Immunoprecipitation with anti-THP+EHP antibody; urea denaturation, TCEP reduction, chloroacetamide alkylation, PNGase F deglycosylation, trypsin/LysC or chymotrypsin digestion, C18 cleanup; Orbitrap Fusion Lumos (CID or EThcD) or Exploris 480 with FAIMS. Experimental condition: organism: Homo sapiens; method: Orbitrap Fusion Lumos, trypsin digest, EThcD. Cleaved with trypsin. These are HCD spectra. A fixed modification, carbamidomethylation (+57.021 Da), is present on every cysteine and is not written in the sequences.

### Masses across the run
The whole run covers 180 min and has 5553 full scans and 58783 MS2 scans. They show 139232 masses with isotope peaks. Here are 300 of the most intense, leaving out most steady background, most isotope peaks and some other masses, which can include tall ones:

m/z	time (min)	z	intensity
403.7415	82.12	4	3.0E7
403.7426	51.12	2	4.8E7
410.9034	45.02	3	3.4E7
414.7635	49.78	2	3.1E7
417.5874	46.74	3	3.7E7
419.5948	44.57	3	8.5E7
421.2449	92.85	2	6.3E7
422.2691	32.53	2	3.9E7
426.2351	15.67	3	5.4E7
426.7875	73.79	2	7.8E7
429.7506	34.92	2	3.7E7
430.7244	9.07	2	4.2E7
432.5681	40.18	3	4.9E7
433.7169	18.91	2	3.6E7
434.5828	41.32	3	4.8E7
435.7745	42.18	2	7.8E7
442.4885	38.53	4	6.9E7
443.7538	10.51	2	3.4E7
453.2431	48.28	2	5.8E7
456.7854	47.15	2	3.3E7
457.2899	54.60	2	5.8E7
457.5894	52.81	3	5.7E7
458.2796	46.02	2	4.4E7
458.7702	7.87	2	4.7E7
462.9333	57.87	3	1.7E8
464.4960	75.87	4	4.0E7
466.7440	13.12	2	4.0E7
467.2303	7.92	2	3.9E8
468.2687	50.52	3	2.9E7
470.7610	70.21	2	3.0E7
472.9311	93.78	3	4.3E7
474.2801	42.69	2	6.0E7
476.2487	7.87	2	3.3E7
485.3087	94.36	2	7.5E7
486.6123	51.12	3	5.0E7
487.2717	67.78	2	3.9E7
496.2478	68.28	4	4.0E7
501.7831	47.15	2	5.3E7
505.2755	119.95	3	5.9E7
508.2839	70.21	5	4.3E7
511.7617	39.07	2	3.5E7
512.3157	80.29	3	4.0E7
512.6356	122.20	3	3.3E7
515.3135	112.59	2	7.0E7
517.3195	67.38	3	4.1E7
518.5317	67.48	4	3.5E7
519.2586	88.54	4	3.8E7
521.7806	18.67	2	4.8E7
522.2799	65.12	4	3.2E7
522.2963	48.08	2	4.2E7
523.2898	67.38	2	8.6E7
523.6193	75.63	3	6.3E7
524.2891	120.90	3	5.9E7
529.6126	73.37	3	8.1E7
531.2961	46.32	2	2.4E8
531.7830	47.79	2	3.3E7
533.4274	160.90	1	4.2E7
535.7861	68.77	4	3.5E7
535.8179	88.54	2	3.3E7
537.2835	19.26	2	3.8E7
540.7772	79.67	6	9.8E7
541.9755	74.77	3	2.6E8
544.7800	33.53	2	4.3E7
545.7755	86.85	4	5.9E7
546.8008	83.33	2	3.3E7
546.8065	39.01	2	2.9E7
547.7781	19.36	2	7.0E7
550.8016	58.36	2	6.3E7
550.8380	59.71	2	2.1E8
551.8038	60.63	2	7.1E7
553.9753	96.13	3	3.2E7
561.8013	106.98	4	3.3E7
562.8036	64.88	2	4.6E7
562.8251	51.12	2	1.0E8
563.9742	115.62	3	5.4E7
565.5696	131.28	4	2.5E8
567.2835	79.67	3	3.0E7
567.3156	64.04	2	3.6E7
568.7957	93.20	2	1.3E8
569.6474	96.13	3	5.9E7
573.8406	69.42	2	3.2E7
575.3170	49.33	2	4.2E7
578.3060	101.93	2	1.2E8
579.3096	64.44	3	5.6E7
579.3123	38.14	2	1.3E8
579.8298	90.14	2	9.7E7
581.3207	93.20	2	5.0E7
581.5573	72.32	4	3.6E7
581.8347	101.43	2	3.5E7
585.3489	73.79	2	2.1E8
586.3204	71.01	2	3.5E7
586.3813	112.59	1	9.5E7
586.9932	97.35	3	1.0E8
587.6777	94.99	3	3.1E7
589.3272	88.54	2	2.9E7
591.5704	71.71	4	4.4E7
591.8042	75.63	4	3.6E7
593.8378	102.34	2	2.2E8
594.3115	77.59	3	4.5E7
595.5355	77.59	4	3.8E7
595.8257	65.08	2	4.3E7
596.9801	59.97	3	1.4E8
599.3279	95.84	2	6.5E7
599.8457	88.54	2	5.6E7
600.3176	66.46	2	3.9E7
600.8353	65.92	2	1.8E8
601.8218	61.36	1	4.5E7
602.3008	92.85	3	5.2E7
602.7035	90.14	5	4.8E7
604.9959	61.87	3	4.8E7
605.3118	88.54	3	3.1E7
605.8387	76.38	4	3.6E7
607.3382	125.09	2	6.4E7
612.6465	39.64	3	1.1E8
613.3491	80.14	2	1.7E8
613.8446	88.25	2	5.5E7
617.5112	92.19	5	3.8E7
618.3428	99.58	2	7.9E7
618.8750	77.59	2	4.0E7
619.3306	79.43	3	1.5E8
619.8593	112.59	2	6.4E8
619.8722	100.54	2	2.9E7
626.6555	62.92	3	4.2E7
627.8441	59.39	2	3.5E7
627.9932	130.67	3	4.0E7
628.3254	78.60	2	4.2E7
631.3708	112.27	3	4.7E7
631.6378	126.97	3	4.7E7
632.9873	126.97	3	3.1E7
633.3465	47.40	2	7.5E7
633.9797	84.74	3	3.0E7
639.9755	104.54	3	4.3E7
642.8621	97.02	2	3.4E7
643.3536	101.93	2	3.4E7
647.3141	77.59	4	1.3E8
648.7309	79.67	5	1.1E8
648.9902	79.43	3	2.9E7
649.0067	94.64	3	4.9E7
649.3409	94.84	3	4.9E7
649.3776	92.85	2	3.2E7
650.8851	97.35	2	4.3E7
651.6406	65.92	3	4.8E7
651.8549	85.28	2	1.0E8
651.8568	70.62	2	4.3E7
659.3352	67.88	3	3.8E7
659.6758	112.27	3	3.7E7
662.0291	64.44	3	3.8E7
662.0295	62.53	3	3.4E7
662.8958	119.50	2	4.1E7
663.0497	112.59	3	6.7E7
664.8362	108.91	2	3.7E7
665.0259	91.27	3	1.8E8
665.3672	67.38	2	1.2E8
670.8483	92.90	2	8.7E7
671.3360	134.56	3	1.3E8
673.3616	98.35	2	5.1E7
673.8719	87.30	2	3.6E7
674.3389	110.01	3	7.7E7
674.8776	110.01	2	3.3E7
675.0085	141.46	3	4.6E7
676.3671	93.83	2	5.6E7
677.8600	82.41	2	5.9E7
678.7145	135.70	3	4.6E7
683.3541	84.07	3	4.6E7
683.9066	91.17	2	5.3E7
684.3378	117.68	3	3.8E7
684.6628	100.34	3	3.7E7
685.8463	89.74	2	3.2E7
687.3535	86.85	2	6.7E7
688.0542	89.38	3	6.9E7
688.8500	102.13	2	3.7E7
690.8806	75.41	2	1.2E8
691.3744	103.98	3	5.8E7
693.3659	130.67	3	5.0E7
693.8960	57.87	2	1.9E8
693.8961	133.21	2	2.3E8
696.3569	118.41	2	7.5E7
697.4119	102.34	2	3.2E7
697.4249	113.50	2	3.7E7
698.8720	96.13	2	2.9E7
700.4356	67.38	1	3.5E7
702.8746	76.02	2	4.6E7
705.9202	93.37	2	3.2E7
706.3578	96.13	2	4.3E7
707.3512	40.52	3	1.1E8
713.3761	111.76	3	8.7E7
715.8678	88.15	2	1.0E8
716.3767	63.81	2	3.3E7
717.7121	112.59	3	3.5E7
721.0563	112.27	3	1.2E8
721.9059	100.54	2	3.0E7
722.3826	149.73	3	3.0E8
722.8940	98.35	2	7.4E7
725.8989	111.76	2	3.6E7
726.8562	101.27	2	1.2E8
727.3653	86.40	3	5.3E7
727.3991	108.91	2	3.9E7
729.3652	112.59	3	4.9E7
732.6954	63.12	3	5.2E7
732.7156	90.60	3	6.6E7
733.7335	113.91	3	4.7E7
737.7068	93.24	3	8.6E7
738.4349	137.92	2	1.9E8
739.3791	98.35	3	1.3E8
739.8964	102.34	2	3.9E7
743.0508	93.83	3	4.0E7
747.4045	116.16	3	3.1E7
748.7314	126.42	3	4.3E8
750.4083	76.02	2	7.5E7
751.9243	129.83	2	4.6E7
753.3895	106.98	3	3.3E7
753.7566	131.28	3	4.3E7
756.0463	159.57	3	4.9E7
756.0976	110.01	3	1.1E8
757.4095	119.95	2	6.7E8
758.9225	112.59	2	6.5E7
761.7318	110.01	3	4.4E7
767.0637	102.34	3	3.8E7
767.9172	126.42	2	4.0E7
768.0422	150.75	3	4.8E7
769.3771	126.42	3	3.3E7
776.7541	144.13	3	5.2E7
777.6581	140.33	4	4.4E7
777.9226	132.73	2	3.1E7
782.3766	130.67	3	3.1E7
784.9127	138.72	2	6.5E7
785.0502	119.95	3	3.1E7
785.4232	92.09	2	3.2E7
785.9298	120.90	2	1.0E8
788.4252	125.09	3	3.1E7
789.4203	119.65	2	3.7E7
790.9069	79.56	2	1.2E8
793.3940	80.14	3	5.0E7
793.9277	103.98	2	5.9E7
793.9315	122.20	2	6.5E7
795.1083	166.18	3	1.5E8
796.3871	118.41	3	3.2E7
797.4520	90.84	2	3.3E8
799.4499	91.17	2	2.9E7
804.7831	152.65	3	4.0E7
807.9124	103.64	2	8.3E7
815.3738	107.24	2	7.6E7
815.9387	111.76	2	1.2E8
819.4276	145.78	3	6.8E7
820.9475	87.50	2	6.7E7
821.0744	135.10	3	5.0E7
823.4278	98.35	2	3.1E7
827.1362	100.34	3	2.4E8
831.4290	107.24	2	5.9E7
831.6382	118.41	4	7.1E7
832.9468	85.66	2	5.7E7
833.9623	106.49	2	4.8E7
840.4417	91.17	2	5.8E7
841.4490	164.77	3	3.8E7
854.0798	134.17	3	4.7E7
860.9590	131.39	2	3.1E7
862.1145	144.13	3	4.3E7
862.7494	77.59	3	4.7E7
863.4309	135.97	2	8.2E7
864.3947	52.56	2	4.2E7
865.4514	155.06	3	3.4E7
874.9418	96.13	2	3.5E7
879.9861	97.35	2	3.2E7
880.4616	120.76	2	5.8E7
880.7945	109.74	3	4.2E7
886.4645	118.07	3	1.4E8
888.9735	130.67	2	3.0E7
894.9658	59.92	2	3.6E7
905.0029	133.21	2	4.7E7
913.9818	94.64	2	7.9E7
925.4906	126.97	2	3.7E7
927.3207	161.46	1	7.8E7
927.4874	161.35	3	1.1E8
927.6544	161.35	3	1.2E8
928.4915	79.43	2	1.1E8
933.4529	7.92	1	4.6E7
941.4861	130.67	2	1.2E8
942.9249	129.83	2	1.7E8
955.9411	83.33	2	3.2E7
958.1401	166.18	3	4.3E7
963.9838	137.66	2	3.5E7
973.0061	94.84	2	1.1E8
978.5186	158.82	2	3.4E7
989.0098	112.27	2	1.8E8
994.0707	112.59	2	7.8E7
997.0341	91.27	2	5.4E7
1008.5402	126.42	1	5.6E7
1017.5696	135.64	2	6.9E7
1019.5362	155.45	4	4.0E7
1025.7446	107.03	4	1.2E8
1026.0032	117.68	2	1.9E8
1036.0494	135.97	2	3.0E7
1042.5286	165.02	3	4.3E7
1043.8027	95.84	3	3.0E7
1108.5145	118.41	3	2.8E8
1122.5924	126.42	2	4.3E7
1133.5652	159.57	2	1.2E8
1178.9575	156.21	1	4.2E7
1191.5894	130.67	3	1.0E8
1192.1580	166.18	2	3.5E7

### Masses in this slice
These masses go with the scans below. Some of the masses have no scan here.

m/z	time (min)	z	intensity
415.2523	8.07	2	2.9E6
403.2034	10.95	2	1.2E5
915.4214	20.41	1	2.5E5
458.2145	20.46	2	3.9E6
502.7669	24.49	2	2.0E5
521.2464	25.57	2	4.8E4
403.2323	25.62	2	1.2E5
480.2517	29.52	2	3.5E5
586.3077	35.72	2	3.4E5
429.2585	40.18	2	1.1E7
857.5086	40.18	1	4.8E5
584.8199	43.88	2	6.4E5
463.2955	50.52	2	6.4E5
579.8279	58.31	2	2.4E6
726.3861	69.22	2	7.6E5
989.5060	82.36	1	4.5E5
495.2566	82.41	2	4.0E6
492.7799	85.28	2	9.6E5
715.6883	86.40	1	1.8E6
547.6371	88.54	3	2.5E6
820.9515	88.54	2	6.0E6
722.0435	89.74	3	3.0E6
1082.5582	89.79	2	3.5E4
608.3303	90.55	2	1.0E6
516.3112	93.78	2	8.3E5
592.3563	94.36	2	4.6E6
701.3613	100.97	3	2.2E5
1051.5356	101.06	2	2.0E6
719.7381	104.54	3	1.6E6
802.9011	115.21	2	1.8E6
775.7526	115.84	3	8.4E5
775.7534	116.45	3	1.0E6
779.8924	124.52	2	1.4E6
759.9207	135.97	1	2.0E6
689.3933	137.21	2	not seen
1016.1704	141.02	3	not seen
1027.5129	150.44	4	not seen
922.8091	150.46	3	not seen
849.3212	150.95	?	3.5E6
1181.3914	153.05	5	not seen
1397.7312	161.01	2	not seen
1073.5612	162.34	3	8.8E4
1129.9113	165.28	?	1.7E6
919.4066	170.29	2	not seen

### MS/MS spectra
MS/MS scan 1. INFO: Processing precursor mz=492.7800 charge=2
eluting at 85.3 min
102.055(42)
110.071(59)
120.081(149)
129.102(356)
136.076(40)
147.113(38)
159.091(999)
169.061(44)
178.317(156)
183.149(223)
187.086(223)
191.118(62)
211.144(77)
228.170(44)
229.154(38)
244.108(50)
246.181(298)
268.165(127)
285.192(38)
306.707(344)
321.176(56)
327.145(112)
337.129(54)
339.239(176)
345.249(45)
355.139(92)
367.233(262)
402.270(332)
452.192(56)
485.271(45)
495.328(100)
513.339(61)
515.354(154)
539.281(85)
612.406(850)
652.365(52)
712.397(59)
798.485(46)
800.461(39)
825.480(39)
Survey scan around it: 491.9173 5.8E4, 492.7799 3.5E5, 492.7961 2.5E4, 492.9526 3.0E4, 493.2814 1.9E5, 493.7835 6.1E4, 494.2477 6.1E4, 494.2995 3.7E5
Peptide candidates:
1) EGWPIGVKV	confident
Assigned peaks: y2 (246.181), y3 (345.249), y4 (402.270), y5 (515.354), y6 (612.406), y6^2 (306.707), y7 (798.485), y2-H2O (228.170), y2-NH3 (229.154), b2-H2O (169.061), b3-H2O (355.139), b4-H2O (452.192), a1 (102.055), PI-CO internal (183.149), PI internal (211.144), GW internal (244.108), PIG internal (268.165), GVK internal (285.192), PIGV internal (367.233), PIGVK internal (495.328), W immonium (159.091)

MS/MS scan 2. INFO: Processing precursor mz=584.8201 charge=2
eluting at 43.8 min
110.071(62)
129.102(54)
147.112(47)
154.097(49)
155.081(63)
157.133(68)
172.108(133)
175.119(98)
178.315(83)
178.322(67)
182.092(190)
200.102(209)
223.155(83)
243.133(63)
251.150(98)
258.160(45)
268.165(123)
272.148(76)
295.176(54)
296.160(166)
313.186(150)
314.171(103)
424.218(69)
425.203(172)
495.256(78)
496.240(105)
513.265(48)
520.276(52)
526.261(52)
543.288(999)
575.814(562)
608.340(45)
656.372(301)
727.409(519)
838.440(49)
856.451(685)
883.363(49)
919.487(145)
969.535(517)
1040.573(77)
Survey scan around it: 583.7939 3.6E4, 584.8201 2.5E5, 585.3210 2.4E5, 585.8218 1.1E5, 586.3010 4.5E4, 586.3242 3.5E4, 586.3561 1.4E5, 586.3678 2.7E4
Peptide candidates: no confident match

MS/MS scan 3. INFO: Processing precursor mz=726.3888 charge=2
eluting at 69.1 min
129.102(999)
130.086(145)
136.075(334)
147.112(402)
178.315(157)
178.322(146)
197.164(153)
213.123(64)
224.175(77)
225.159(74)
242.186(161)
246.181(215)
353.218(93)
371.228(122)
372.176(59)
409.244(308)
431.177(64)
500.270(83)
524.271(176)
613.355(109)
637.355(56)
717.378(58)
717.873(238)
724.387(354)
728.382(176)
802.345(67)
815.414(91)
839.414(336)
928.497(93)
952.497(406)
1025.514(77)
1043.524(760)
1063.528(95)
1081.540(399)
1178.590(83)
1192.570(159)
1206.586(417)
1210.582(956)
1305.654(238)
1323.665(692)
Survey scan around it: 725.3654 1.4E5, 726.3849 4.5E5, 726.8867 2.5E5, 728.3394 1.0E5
Peptide candidates:
1) KLEELDSLDYVK	possible
2) KLEEIDSLDYVK	possible
The sequence fits with Ile and with Leu.
Assigned peaks, taking the likeliest candidate: y1 (147.112), y2 (246.181), y3 (409.244), y4 (524.271), y5 (637.355), y6 (724.387), y7 (839.414), y8 (952.497), y9 (1081.540), y10 (1210.582), y11 (1323.665), b2 (242.186), b3 (371.228), b4 (500.270), b5 (613.355), b6 (728.382), b7 (815.414), b8 (928.497), b9 (1043.524), b10 (1206.586), b11 (1305.654), y1-H2O (129.102), y1-NH3 (130.086), y9-H2O (1063.528), y10-H2O (1192.570), b2-H2O (224.175), b2-NH3 (225.159), b3-H2O (353.218), b9-H2O (1025.514), a10 (1178.590), precursor-H2O^2 (717.378), precursor-NH3^2 (717.873), LEE internal (372.176), DSLD internal (431.177), Y immonium (136.075)

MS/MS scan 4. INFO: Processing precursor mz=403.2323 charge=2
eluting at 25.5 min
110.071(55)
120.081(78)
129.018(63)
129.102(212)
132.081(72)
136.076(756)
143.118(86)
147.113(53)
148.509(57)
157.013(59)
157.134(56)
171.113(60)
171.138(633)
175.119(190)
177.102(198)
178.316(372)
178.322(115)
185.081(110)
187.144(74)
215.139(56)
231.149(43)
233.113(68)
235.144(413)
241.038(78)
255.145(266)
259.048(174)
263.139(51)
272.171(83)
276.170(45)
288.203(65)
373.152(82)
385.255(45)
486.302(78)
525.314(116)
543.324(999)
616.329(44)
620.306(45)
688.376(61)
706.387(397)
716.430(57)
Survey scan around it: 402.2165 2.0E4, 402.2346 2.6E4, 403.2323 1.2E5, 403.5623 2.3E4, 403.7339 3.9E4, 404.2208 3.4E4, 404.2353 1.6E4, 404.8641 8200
Peptide candidates:
1) VYGTLPR	confident
Assigned peaks: y1 (175.119), y2 (272.171), y3 (385.255), y4 (486.302), y5 (543.324), y6 (706.387), b2 (263.139), y2-NH3 (255.145), y5-H2O (525.314), y6-H2O (688.376), a2 (235.144), TL-CO internal (187.144), TL internal (215.139), Y immonium (136.076)

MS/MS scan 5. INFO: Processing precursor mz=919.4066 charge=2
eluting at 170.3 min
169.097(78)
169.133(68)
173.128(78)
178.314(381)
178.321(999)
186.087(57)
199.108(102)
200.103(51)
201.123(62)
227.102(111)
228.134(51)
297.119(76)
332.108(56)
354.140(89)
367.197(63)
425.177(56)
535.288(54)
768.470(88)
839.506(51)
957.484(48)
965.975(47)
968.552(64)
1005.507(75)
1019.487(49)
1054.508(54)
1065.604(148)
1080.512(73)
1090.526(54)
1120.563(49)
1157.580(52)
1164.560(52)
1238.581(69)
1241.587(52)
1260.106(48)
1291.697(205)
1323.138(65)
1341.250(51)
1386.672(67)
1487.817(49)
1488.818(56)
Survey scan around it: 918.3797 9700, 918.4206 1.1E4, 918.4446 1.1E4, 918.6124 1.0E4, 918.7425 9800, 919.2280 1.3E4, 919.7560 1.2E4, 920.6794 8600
Peptide candidates: no confident match

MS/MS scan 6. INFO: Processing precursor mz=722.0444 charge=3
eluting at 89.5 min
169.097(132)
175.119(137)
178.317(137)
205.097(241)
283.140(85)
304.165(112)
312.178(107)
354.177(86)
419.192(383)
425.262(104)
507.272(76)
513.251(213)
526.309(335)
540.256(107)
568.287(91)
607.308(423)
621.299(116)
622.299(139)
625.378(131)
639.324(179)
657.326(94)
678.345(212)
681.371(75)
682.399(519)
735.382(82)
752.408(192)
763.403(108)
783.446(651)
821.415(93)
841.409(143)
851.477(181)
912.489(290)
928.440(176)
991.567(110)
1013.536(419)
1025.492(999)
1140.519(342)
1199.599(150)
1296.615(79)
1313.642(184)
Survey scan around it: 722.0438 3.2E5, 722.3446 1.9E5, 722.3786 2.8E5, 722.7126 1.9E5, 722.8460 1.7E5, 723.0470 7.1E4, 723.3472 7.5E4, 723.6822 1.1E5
Peptide candidates:
1) APANWVLVNGETETGVTLHR	confident
Assigned peaks: y1 (175.119), y2 (312.178), y3 (425.262), y4 (526.309), y5 (625.378), y6 (682.399), y7 (783.446), y8 (912.489), y9 (1013.536), y9^2 (507.272), y11 (1199.599), y12 (1313.642), y12^2 (657.326), y14^2 (763.403), b2 (169.097), b4 (354.177), b5 (540.256), b6 (639.324), b7 (752.408), b8 (851.477), y12-NH3 (1296.615), b6-NH3 (622.299), b7-NH3 (735.382), PAN internal (283.140), PANWV internal (568.287), PANWVL internal (681.371)

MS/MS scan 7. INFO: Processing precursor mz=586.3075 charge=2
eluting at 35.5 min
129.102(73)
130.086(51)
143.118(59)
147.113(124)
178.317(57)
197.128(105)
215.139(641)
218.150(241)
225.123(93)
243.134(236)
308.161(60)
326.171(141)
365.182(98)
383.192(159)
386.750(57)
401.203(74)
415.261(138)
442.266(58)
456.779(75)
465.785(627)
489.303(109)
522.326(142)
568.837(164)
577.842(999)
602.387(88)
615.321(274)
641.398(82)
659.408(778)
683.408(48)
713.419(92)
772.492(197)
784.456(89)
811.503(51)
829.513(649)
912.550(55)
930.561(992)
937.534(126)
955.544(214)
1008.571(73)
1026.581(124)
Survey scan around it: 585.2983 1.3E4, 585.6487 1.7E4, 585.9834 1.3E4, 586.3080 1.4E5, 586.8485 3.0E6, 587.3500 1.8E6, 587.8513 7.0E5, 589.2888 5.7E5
Peptide candidates:
1) TDLNIPQSQR	unlikely
2) TDLNLPQSQR	unlikely
The sequence fits with Ile and with Leu.
Assigned peaks, taking the likeliest candidate: y5 (615.321), y5^2 (308.161), y8 (955.544), y8-H2O (937.534)

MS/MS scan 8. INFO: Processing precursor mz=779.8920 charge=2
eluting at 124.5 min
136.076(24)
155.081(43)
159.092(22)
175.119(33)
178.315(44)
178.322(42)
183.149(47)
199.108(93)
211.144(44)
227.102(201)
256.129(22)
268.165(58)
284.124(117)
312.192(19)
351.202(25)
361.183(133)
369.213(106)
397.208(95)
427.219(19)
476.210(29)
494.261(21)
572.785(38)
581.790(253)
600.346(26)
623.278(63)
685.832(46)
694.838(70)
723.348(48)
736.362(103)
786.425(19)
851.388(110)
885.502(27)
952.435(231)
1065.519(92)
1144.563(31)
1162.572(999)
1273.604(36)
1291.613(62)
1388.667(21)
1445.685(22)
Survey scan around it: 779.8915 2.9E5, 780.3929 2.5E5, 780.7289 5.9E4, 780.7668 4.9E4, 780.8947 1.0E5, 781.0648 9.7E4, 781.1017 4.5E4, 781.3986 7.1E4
Peptide candidates:
1) LGPEPLTDLFDGER	confident
Assigned peaks: y1 (175.119), y3 (361.183), y4 (476.210), y5 (623.278), y6 (736.362), y7 (851.388), y8 (952.435), y9 (1065.519), y10 (1162.572), y10^2 (581.790), y11 (1291.613), y12 (1388.667), y12^2 (694.838), y13 (1445.685), y13^2 (723.348), b3 (268.165), b4 (397.208), b5 (494.261), y10-H2O (1144.563), y10-H2O^2 (572.785), y11-H2O (1273.604), y12-H2O^2 (685.832), a4 (369.213), GP internal (155.081), PL-CO internal (183.149), PE-CO internal (199.108), PL internal (211.144), PE internal (227.102), GPE internal (284.124), PLT internal (312.192), PLTD internal (427.219)

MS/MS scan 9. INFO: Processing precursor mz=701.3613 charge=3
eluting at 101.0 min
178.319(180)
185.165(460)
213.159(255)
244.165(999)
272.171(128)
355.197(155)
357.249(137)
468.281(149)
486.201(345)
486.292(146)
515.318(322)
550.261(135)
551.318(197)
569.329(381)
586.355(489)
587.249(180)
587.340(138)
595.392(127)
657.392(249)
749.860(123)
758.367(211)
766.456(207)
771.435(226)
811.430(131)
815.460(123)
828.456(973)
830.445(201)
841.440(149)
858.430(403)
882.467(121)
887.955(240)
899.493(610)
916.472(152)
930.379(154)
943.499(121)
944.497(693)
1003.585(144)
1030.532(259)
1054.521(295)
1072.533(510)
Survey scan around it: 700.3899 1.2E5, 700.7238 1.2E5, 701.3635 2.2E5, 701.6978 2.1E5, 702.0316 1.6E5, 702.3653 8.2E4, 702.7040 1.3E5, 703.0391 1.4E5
Peptide candidates:
1) LGTTLTPMGAEMAGNAAGTIPK	confident
Assigned peaks: y2 (244.165), y3 (357.249), y5 (515.318), y6 (586.355), y7 (657.392), y8 (771.435), y9 (828.456), y10 (899.493), y11 (1030.532), y16^2 (758.367), b5 (486.292), b6 (587.340), b10 (943.499), b11 (1072.533), y9-NH3 (811.430), y10-NH3 (882.467), y16-NH3^2 (749.860), b4-H2O (355.197), b5-H2O (468.281), b6-H2O (569.329), b11-H2O (1054.521), PMGAE internal (486.201)

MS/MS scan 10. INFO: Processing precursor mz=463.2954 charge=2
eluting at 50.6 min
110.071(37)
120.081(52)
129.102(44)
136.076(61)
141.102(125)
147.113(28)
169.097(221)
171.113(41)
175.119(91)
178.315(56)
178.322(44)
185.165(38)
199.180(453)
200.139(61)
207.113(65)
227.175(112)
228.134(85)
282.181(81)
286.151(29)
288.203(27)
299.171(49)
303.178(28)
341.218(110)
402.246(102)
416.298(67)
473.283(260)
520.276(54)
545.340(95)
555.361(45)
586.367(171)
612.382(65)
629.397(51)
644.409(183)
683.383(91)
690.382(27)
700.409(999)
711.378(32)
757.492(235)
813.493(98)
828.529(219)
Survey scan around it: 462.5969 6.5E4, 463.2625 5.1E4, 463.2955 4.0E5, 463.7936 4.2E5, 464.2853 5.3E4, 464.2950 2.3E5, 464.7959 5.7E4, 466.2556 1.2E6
Peptide candidates:
1) PALVELRK	probable
2) PALLDRIK	unlikely
Different peptides fit this precursor.
Assigned peaks, taking the likeliest candidate: y1 (147.113), y3 (416.298), y4 (545.340), y5 (644.409), y6 (757.492), y7 (828.529), b2 (169.097), b3 (282.181), y1-H2O (129.102), a2 (141.102)

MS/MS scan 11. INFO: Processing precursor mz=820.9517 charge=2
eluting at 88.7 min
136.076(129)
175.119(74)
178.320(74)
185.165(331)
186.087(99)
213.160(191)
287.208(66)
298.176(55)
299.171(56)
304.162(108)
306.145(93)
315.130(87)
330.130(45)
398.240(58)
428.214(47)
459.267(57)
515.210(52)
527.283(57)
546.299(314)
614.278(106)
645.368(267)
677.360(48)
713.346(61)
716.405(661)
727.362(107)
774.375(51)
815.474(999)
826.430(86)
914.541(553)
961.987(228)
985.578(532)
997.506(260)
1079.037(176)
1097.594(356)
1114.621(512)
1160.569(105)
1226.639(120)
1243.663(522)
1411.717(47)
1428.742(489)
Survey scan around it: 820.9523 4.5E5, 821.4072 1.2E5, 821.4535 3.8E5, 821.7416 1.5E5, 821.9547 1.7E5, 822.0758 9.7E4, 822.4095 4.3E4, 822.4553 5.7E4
Peptide candidates:
1) VIGQEEAVVAVSNAVR	confident
Assigned peaks: y1 (175.119), y4 (459.267), y5 (546.299), y6 (645.368), y7 (716.405), y8 (815.474), y9 (914.541), y10 (985.578), y11 (1114.621), y12 (1243.663), y14 (1428.742), b2 (213.160), b4 (398.240), b5 (527.283), b7 (727.362), b8 (826.430), y11-NH3 (1097.594), y12-NH3 (1226.639), y13-H2O^2 (677.360), y14-NH3 (1411.717), a2 (185.165), GQ internal (186.087), IGQ internal (299.171), GQE internal (315.130), EEA internal (330.130), IGQE internal (428.214)

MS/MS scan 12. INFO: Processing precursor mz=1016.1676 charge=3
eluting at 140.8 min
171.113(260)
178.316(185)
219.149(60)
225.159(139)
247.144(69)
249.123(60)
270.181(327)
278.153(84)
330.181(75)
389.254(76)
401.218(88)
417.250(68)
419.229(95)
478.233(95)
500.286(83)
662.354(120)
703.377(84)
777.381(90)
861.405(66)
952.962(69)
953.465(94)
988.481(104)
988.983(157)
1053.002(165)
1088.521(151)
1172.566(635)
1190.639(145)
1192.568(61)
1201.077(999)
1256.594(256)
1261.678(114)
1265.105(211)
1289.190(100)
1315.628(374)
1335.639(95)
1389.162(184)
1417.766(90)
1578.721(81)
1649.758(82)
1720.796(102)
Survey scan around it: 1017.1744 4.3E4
Peptide candidates:
1) VAVFTQGPAAEAALAAGADRVGMDDLAAEMK	confident
Assigned peaks: y2 (278.153), y4 (478.233), y6 (662.354), y7 (777.381), y12 (1335.639), y15 (1578.721), y16 (1649.758), y17 (1720.796), y19^2 (952.962), y20^2 (988.481), y21^2 (1053.002), y22^2 (1088.521), y24^2 (1172.566), y25^2 (1201.077), y26^2 (1265.105), y27^2 (1315.628), y28^2 (1389.162), b2 (171.113), b3 (270.181), b4 (417.250), b7 (703.377), y25-NH3^2 (1192.568), y26-NH3^2 (1256.594), b5-H2O (500.286), a4 (389.254), VF-CO internal (219.149), VF internal (247.144), FT internal (249.123), AVFT internal (419.229), y19^2 M+1 (953.465), y20^2 M+1 (988.983)

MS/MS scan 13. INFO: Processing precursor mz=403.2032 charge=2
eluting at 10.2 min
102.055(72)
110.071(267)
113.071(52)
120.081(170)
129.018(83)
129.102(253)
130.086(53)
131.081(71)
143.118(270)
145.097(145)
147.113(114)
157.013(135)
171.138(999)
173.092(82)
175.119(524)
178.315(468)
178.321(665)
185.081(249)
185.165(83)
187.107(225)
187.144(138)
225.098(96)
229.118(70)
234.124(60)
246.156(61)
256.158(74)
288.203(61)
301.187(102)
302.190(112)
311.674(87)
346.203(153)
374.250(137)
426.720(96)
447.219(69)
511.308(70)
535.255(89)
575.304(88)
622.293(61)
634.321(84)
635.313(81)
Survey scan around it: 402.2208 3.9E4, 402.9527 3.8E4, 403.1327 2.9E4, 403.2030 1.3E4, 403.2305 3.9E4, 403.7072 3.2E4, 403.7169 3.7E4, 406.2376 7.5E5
Peptide candidates: none found

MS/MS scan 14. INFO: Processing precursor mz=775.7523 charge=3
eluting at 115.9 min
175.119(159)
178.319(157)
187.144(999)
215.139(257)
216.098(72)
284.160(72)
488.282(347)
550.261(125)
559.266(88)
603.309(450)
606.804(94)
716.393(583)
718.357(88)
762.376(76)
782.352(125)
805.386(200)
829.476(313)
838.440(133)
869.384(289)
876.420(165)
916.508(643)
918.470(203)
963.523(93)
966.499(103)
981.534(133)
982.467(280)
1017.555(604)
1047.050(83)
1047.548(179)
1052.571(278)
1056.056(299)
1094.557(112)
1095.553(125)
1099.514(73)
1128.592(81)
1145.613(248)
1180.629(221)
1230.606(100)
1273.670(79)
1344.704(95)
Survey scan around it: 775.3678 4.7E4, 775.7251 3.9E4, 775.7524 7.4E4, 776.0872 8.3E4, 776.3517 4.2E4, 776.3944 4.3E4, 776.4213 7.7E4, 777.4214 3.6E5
Peptide candidates:
1) TISTLQHSLAQQTSLLDAIER	confident
Assigned peaks: y1 (175.119), y4 (488.282), y5 (603.309), y6 (716.393), y7 (829.476), y8 (916.508), y9 (1017.555), y10 (1145.613), y11 (1273.670), y12 (1344.704), y19^2 (1056.056), b2 (215.139), b9 (981.534), b10 (1052.571), b11 (1180.629), y10-NH3 (1128.592), y19-H2O^2 (1047.050), y19-NH3^2 (1047.548), b3-H2O (284.160), b9-H2O (963.523), a2 (187.144)

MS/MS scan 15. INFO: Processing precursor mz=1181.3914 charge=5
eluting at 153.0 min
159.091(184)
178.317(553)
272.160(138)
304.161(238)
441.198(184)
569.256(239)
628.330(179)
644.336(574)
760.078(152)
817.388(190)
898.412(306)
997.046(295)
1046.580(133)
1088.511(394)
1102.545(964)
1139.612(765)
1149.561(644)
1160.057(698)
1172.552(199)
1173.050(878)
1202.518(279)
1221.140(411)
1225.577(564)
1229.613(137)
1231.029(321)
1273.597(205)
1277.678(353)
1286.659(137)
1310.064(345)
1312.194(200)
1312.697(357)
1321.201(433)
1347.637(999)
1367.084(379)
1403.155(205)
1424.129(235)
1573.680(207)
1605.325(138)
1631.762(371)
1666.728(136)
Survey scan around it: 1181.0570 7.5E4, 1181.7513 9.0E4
Peptide candidates: unidentified

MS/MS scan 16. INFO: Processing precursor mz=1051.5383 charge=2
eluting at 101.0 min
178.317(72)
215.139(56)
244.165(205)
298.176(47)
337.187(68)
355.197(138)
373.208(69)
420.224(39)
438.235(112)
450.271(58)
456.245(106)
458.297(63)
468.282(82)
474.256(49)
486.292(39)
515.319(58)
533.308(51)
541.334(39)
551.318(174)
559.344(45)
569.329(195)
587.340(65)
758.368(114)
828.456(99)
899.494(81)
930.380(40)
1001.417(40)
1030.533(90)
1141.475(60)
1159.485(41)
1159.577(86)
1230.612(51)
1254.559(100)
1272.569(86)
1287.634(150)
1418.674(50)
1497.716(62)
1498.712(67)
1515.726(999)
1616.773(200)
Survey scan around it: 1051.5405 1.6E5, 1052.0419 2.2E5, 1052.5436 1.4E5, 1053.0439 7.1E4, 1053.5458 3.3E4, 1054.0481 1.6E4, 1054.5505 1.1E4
Same neutral mass as scan 9, at another charge and at about the same time. Shared peaks include scan 9's b5, b6, y2, y5, y9, y10, y11 and y16^2.
Peptide candidates:
1) LGTTLTPMGAEMAGNAAGTIPK	confident
Assigned peaks: y2 (244.165), y4 (458.297), y5 (515.319), y9 (828.456), y10 (899.494), y11 (1030.533), y12 (1159.577), y13 (1230.612), y14 (1287.634), y15 (1418.674), y16 (1515.726), y16^2 (758.368), y17 (1616.773), b4 (373.208), b5 (486.292), b6 (587.340), y16-H2O (1497.716), b4-H2O (355.197), b5-H2O (468.282), b6-H2O (569.329), b16-H2O (1498.712), a6 (559.344), TL internal (215.139)

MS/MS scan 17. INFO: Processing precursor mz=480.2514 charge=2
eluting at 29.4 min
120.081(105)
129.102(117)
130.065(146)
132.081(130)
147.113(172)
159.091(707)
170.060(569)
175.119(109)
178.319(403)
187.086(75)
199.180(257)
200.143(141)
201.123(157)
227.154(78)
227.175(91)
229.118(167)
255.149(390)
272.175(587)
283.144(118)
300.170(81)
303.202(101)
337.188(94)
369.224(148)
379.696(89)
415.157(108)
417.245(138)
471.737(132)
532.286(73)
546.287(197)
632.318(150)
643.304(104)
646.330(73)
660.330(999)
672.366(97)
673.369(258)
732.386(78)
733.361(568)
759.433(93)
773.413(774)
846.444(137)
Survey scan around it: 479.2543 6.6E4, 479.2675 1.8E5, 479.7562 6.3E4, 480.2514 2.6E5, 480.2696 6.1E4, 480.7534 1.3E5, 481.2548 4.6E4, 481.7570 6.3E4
Peptide candidates:
1) WLNENGVK	confident
Assigned peaks: y1 (147.113), y3 (303.202), y4 (417.245), y5 (546.287), y6 (660.330), y7 (773.413), b2 (300.170), y1-H2O (129.102), y6-NH3 (643.304), a2 (272.175), precursor-NH3^2 (471.737), NENG internal (415.157), W immonium (159.091)

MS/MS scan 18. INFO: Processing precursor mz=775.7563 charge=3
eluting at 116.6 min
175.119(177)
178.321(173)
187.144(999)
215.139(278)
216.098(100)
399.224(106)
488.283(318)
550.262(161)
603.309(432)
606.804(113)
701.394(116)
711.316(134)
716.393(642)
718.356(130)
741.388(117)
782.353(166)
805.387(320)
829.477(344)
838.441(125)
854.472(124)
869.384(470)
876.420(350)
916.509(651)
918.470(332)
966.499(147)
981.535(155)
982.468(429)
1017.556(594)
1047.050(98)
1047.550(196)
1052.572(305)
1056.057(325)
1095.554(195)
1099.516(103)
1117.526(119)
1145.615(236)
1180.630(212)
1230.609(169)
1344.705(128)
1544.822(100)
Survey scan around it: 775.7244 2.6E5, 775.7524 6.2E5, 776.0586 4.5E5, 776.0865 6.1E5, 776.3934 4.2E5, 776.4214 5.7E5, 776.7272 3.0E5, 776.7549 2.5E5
The same precursor as scan 14. The peaks in common include scan 14's y5, y6, y7, y8, y9, y10, y12 and y19^2.
Peptide candidates:
1) TISTLQHSLAQQTSLLDAIER	confident
Assigned peaks: y1 (175.119), y4 (488.283), y5 (603.309), y6 (716.393), y7 (829.477), y8 (916.509), y9 (1017.556), y10 (1145.615), y12 (1344.705), y14 (1544.822), y19^2 (1056.057), b2 (215.139), b9 (981.535), b10 (1052.572), b11 (1180.630), y19-H2O^2 (1047.050), y19-NH3^2 (1047.550), a2 (187.144)

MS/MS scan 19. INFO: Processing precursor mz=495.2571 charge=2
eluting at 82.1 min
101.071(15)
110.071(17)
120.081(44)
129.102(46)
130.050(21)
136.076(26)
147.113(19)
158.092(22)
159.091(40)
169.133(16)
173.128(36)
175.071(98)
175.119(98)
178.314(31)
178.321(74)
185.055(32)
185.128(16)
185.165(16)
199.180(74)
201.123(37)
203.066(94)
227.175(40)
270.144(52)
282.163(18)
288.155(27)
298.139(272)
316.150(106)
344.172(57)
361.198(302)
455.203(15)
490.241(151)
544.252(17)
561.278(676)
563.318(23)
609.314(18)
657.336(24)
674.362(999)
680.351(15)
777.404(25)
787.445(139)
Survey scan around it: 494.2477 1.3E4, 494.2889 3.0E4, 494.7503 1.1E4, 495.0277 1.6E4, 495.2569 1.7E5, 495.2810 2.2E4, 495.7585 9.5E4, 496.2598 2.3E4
Peptide candidates:
1) DSILAEWR	confident
Assigned peaks: y1 (175.119), y2 (361.198), y3 (490.241), y4 (561.278), y5 (674.362), y6 (787.445), b2 (203.066), b3 (316.150), y1-NH3 (158.092), y2-NH3 (344.172), y4-NH3 (544.252), y5-NH3 (657.336), b2-H2O (185.055), b3-H2O (298.139), a2 (175.071), a3 (288.155), SI-CO internal (173.128), LA internal (185.128), IL-CO internal (199.180), SI internal (201.123), IL internal (227.175), W immonium (159.091)

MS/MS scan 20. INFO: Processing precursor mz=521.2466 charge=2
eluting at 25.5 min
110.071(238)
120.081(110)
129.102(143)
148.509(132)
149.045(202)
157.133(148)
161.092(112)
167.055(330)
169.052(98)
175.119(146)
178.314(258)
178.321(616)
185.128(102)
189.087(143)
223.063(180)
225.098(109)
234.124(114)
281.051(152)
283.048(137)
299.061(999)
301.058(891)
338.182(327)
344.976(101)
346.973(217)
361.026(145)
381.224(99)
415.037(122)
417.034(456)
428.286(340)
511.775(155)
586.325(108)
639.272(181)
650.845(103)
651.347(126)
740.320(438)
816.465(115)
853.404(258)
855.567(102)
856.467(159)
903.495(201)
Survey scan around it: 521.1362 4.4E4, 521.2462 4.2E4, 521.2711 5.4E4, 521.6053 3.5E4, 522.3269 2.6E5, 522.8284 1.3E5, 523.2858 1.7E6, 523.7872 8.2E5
Peptide candidates:
1) STLTDADYR	probable
Assigned peaks: y1 (175.119), y2 (338.182), y5 (639.272), y6 (740.320), y7 (853.404), b2 (189.087), a2 (161.092)

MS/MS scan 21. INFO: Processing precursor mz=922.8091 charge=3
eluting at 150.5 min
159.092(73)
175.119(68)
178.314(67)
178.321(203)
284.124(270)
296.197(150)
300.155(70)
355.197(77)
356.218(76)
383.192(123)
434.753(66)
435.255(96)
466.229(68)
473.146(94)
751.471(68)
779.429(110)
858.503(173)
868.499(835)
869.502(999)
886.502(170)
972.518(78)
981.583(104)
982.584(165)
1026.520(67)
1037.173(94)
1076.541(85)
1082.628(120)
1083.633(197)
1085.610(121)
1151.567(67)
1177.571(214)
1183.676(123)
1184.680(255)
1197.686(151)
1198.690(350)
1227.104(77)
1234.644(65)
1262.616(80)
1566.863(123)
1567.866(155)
Peptide candidates:
1) VTLVSDTALEDSLAESLKFEGEAVSR	possible
Assigned peaks: y1 (175.119), y20^2 (1076.541), y22^2 (1177.571), y23^2 (1227.104), b3-H2O (296.197)

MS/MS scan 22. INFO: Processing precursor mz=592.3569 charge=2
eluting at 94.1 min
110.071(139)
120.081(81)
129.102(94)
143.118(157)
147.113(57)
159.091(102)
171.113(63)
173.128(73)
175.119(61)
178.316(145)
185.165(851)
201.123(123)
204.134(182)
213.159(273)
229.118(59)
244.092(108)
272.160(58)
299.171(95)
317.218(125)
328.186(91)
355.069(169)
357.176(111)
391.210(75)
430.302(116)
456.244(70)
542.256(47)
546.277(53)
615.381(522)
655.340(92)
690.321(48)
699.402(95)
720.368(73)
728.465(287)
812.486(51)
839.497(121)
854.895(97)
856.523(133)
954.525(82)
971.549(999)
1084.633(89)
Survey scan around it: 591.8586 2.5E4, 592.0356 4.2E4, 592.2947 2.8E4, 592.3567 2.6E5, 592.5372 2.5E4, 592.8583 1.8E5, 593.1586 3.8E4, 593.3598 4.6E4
Peptide candidates:
1) VIDQLGQLLGK	confident
Assigned peaks: y1 (147.113), y2 (204.134), y3 (317.218), y4 (430.302), y6 (615.381), y7 (728.465), y8 (856.523), y9 (971.549), y10 (1084.633), b2 (213.159), b3 (328.186), b4 (456.244), y1-H2O (129.102), y8-NH3 (839.497), y9-NH3 (954.525), a2 (185.165), LG-CO internal (143.118), LG internal (171.113), ID-CO internal (201.123), ID internal (229.118), DQ internal (244.092), QLG internal (299.171), IDQ internal (357.176)

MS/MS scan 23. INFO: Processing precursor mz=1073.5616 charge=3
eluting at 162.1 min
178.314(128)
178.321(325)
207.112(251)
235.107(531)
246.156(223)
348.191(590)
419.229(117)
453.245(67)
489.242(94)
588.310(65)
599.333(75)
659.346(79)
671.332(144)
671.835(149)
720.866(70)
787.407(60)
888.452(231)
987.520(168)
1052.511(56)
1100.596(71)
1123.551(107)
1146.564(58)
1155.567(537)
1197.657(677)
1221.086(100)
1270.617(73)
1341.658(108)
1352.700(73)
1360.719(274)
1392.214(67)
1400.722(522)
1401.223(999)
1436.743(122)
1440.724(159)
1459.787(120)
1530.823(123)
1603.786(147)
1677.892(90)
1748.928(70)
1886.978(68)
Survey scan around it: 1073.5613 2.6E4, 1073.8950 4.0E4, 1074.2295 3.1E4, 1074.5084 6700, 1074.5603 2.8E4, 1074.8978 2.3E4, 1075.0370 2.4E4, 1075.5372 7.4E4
Peptide candidates:
1) AYLAPGLNAVFSEHAFAVYPIVTQAVGADAR	confident
Assigned peaks: y2 (246.156), y5 (489.242), y6 (588.310), y7 (659.346), y8 (787.407), y9 (888.452), y10 (987.520), y11 (1100.596), y12 (1197.657), y12^2 (599.333), y13 (1360.719), y14 (1459.787), y15 (1530.823), y16 (1677.892), y17 (1748.928), y27^2 (1400.722), b2 (235.107), b3 (348.191), b4 (419.229), y27-NH3^2 (1392.214), a2 (207.112), PGLNA internal (453.245), y27^2 M+1 (1401.223)

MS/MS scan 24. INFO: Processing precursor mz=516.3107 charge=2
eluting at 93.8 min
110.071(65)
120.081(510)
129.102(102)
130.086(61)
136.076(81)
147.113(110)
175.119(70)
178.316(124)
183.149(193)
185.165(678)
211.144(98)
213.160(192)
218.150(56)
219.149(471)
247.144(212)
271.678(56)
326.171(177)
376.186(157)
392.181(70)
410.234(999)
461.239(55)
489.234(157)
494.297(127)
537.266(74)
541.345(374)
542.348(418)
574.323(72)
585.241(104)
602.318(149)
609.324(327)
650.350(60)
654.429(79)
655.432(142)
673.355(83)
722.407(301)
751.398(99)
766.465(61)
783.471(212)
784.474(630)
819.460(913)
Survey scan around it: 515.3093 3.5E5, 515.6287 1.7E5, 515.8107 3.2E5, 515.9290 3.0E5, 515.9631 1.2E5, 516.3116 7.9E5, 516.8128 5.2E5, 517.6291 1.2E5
Peptide candidates:
1) VLPLDYLAK	confident
Assigned peaks: y1 (147.113), y2 (218.150), y4 (494.297), y5 (609.324), y6 (722.407), y7 (819.460), y7^2 (410.234), b2 (213.160), y1-H2O (129.102), y1-NH3 (130.086), a2 (185.165), LP-CO internal (183.149), LP internal (211.144), PLD internal (326.171), LDY internal (392.181), PLDY internal (489.234), PLDYL internal (602.318), PLDYLA internal (673.355), Y immonium (136.076)
Probable second peptide in the scan: FVELPLVGR/2 at m/z 515.31, with y1 (175.119), b2 (247.144), b3 (376.186), y5 (541.345), y6 (654.429), y7 (783.471)

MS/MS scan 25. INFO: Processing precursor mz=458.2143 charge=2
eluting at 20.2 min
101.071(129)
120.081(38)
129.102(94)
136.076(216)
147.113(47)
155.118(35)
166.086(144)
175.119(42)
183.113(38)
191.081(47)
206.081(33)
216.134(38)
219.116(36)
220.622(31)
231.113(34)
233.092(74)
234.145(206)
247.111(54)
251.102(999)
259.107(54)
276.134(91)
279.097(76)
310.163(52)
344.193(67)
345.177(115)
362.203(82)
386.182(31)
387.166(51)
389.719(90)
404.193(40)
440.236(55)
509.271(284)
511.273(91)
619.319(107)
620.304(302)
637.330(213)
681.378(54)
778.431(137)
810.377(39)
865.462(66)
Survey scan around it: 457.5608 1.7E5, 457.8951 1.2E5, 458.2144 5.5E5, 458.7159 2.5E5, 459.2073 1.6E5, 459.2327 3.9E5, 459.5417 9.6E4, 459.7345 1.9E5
Peptide candidates:
1) DYQFQSK	confident
Assigned peaks: y1 (147.113), y2 (234.145), y3 (362.203), y4 (509.271), y5 (637.330), b2 (279.097), y1-H2O (129.102), y2-H2O (216.134), y3-H2O (344.193), y3-NH3 (345.177), y5-H2O (619.319), y5-NH3 (620.304), y5-H2O^2 (310.163), a2 (251.102), QF internal (276.134), QFQ internal (404.193), Q immonium (101.071), F immonium (120.081), Y immonium (136.076)

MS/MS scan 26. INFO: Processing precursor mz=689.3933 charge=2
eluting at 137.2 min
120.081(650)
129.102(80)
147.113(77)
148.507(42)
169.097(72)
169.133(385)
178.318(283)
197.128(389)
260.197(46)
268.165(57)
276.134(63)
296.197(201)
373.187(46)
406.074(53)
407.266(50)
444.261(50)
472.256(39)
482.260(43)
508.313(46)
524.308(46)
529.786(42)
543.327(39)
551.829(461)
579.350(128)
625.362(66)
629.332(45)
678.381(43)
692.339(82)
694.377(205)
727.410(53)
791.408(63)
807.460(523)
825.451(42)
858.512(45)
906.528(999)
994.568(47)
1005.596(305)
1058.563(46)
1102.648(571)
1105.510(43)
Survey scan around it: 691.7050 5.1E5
Peptide candidates:
1) AGFPVVLDATFLK	confident
Assigned peaks: y1 (147.113), y2 (260.197), y3 (407.266), y4 (508.313), y5 (579.350), y6 (694.377), y7 (807.460), y8 (906.528), y9 (1005.596), y10 (1102.648), y10^2 (551.829), y11^2 (625.362), b3 (276.134), b4 (373.187), b5 (472.256), y1-H2O (129.102), a5 (444.261), PV-CO internal (169.133), PV internal (197.128), PVV internal (296.197), PVVLD internal (524.308), F immonium (120.081)

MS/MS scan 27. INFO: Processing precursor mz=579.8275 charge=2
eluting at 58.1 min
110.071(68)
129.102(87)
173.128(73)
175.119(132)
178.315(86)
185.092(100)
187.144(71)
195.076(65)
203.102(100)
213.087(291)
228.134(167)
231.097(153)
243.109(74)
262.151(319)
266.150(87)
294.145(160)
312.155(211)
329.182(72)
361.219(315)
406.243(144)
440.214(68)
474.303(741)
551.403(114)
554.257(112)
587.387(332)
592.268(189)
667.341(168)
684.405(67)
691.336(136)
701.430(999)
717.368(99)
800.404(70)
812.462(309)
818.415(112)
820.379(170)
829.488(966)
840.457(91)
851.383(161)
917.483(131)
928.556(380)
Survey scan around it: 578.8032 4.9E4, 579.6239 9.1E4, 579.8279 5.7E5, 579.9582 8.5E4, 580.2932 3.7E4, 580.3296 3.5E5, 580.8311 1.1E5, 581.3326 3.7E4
Peptide candidates:
1) ETVQNILVSR	confident
Assigned peaks: y1 (175.119), y2 (262.151), y3 (361.219), y4 (474.303), y5 (587.387), y6 (701.430), y7 (829.488), y8 (928.556), b2 (231.097), y6-NH3 (684.405), y7-NH3 (812.462), y7-H2O^2 (406.243), b2-H2O (213.087), b3-H2O (312.155), b4-H2O (440.214), b5-H2O (554.257), b6-H2O (667.341), a2 (203.102), VQ internal (228.134), QN internal (243.109), TVQ internal (329.182)

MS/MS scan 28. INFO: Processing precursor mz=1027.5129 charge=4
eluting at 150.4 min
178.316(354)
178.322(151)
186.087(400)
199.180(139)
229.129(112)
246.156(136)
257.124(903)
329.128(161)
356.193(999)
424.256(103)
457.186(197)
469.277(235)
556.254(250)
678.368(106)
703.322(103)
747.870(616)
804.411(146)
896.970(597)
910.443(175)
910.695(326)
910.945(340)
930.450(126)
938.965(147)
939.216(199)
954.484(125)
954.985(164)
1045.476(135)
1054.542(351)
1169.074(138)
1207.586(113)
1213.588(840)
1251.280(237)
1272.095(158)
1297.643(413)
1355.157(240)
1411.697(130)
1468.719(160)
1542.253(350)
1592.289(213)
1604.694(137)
Peptide candidates:
1) NAAVLPACQVFNLDGSLNDSIDGKIPAEYAGLDRFEAR	probable
Assigned peaks: y2 (246.156), y5 (678.368), y13^2 (747.870), y14^2 (804.411), y16^2 (896.970), y17^2 (954.484), y19^2 (1054.542), y21^2 (1169.074), y24^2 (1297.643), y25^2 (1355.157), y26^2 (1411.697), y27^2 (1468.719), y28^2 (1542.253), y33^3 (1213.588), y34^3 (1251.280), b2 (186.087), b3 (257.124), b4 (356.193), b5 (469.277), a3 (229.129), PAC internal (329.128), PACQ internal (457.186), PACQV internal (556.254), PACQVF internal (703.322), y17^2 M+1 (954.985)

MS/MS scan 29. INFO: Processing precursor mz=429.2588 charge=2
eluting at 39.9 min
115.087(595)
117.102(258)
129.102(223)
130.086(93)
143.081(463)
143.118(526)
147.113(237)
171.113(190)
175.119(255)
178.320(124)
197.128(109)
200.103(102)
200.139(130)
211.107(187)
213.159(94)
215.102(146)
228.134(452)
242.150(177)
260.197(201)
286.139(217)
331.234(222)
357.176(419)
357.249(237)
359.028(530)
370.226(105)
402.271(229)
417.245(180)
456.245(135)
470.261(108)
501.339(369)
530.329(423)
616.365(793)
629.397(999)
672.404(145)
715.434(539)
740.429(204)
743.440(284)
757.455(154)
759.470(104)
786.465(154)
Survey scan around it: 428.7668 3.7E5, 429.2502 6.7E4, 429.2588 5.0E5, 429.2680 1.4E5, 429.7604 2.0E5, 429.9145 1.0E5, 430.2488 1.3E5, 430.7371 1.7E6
Peptide candidates:
1) AAVDVAALK	confident
Assigned peaks: y1 (147.113), y2 (260.197), y3 (331.234), y4 (402.271), y5 (501.339), y6 (616.365), y7 (715.434), y8 (786.465), b2 (143.081), b3 (242.150), b4 (357.176), b5 (456.245), y1-H2O (129.102), y1-NH3 (130.086), a2 (115.087), AV-CO internal (143.118), AV internal (171.113), VD internal (215.102), AVD internal (286.139)

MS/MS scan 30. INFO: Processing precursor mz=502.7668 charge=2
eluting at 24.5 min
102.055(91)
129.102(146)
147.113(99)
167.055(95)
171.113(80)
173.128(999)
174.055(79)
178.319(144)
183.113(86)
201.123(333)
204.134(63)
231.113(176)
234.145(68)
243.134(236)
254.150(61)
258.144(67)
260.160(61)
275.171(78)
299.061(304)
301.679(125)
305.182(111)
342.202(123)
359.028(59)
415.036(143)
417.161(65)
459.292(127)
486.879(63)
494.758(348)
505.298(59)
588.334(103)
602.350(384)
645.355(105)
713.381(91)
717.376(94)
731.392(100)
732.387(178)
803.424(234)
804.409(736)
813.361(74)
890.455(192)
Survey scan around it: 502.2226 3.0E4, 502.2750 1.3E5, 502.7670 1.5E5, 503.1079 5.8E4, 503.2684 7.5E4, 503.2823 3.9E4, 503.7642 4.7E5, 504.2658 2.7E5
Peptide candidates:
1) SLSEEALQK	confident
Assigned peaks: y1 (147.113), y2 (275.171), y4 (459.292), y5 (588.334), y6 (717.376), y7 (804.409), b2 (201.123), y1-H2O (129.102), y2-NH3 (258.144), b2-H2O (183.113), a2 (173.128), a3 (260.160), SEEA internal (417.161), E immonium (102.055)
Probable second peptide in the scan: QFEPTVASK/2 at m/z 503.76, with y2 (234.145), y3 (305.182), y5 (505.298), y6 (602.350), y7 (731.392)

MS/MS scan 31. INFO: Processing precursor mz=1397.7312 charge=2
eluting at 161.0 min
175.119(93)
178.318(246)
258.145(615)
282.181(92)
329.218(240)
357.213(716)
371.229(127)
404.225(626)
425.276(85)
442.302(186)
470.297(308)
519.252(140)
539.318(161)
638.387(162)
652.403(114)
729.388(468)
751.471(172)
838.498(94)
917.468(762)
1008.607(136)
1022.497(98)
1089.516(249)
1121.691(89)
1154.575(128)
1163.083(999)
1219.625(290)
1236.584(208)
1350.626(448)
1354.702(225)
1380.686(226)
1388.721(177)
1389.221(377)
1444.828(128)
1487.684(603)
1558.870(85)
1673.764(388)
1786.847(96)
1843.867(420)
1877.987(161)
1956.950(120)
Peptide candidates:
1) SGLVLPALSLGLWHNFGDSTPIDTQR	confident
Assigned peaks: y1 (175.119), y3 (404.225), y4 (519.252), y6 (729.388), y8 (917.468), y10 (1089.516), y11 (1236.584), y12 (1350.626), y13 (1487.684), y14 (1673.764), y15 (1786.847), y16 (1843.867), y17 (1956.950), y18^2 (1022.497), y21^2 (1163.083), y22^2 (1219.625), b3 (258.145), b4 (357.213), b5 (470.297), b7 (638.387), b8 (751.471), b9 (838.498), b11 (1008.607), b12 (1121.691), b14 (1444.828), b15 (1558.870), b18 (1877.987), y21-NH3^2 (1154.575), a4 (329.218), a5 (442.302), precursor-H2O^2 (1388.721), precursor-NH3^2 (1389.221), LPA internal (282.181), LSLG internal (371.229), PALSLG internal (539.318)

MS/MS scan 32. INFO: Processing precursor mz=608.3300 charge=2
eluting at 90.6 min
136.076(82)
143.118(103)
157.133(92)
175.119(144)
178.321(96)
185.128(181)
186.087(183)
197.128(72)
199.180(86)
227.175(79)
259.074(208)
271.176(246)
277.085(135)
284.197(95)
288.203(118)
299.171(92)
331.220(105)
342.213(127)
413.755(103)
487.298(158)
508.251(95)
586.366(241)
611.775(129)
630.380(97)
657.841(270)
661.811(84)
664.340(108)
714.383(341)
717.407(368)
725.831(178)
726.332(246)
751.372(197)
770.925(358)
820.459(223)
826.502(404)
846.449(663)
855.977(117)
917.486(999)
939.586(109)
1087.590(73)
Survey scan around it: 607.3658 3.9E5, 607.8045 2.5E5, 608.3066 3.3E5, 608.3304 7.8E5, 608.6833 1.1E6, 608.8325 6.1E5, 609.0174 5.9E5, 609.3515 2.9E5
Peptide candidates:
1) GAGLAEMVQAIR	confident
Assigned peaks: y1 (175.119), y2 (288.203), y4 (487.298), y5 (586.366), y6 (717.407), y7 (846.449), y8 (917.486), y10 (1087.590), b3 (186.087), b4 (299.171), y2-NH3 (271.176), y3-NH3 (342.213), LA-CO internal (157.133), LA internal (185.128)

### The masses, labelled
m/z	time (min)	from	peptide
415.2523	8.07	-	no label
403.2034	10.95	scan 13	no label
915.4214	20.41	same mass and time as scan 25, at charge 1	DYQFQSK
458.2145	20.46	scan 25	DYQFQSK
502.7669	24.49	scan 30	SLSEEALQK
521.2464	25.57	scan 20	STLTDADYR
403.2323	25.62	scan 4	VYGTLPR
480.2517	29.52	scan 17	WLNENGVK
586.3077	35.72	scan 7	TDLNIPQSQR (only a guess)
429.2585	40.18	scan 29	AAVDVAALK
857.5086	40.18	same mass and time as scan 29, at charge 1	AAVDVAALK
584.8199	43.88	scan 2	no label
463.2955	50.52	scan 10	PALVELRK
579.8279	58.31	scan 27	ETVQNILVSR
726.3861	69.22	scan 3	KLEELDSLDYVK (I or L uncertain)
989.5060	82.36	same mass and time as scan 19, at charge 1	DSILAEWR
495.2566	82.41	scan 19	DSILAEWR
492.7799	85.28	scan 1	EGWPIGVKV
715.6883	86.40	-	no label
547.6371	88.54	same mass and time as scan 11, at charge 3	VIGQEEAVVAVSNAVR
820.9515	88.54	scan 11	VIGQEEAVVAVSNAVR
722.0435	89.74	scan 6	APANWVLVNGETETGVTLHR
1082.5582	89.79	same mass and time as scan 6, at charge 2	APANWVLVNGETETGVTLHR
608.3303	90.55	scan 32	GAGLAEMVQAIR
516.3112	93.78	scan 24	VLPLDYLAK
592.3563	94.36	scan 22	VIDQLGQLLGK
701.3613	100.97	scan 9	LGTTLTPMGAEMAGNAAGTIPK
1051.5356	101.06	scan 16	LGTTLTPMGAEMAGNAAGTIPK
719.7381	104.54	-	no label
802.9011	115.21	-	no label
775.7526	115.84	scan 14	TISTLQHSLAQQTSLLDAIER
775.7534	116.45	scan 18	TISTLQHSLAQQTSLLDAIER
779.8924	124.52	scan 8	LGPEPLTDLFDGER
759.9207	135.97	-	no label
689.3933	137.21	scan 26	AGFPVVLDATFLK
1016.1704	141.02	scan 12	VAVFTQGPAAEAALAAGADRVGMDDLAAEMK
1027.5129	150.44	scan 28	NAAVLPACQVFNLDGSLNDSIDGKIPAEYAGLDRFEAR
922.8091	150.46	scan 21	VTLVSDTALEDSLAESLKFEGEAVSR (uncertain)
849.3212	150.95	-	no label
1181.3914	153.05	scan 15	no label
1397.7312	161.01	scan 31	SGLVLPALSLGLWHNFGDSTPIDTQR
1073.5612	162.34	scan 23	AYLAPGLNAVFSEHAFAVYPIVTQAVGADAR
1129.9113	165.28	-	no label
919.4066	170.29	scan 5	no label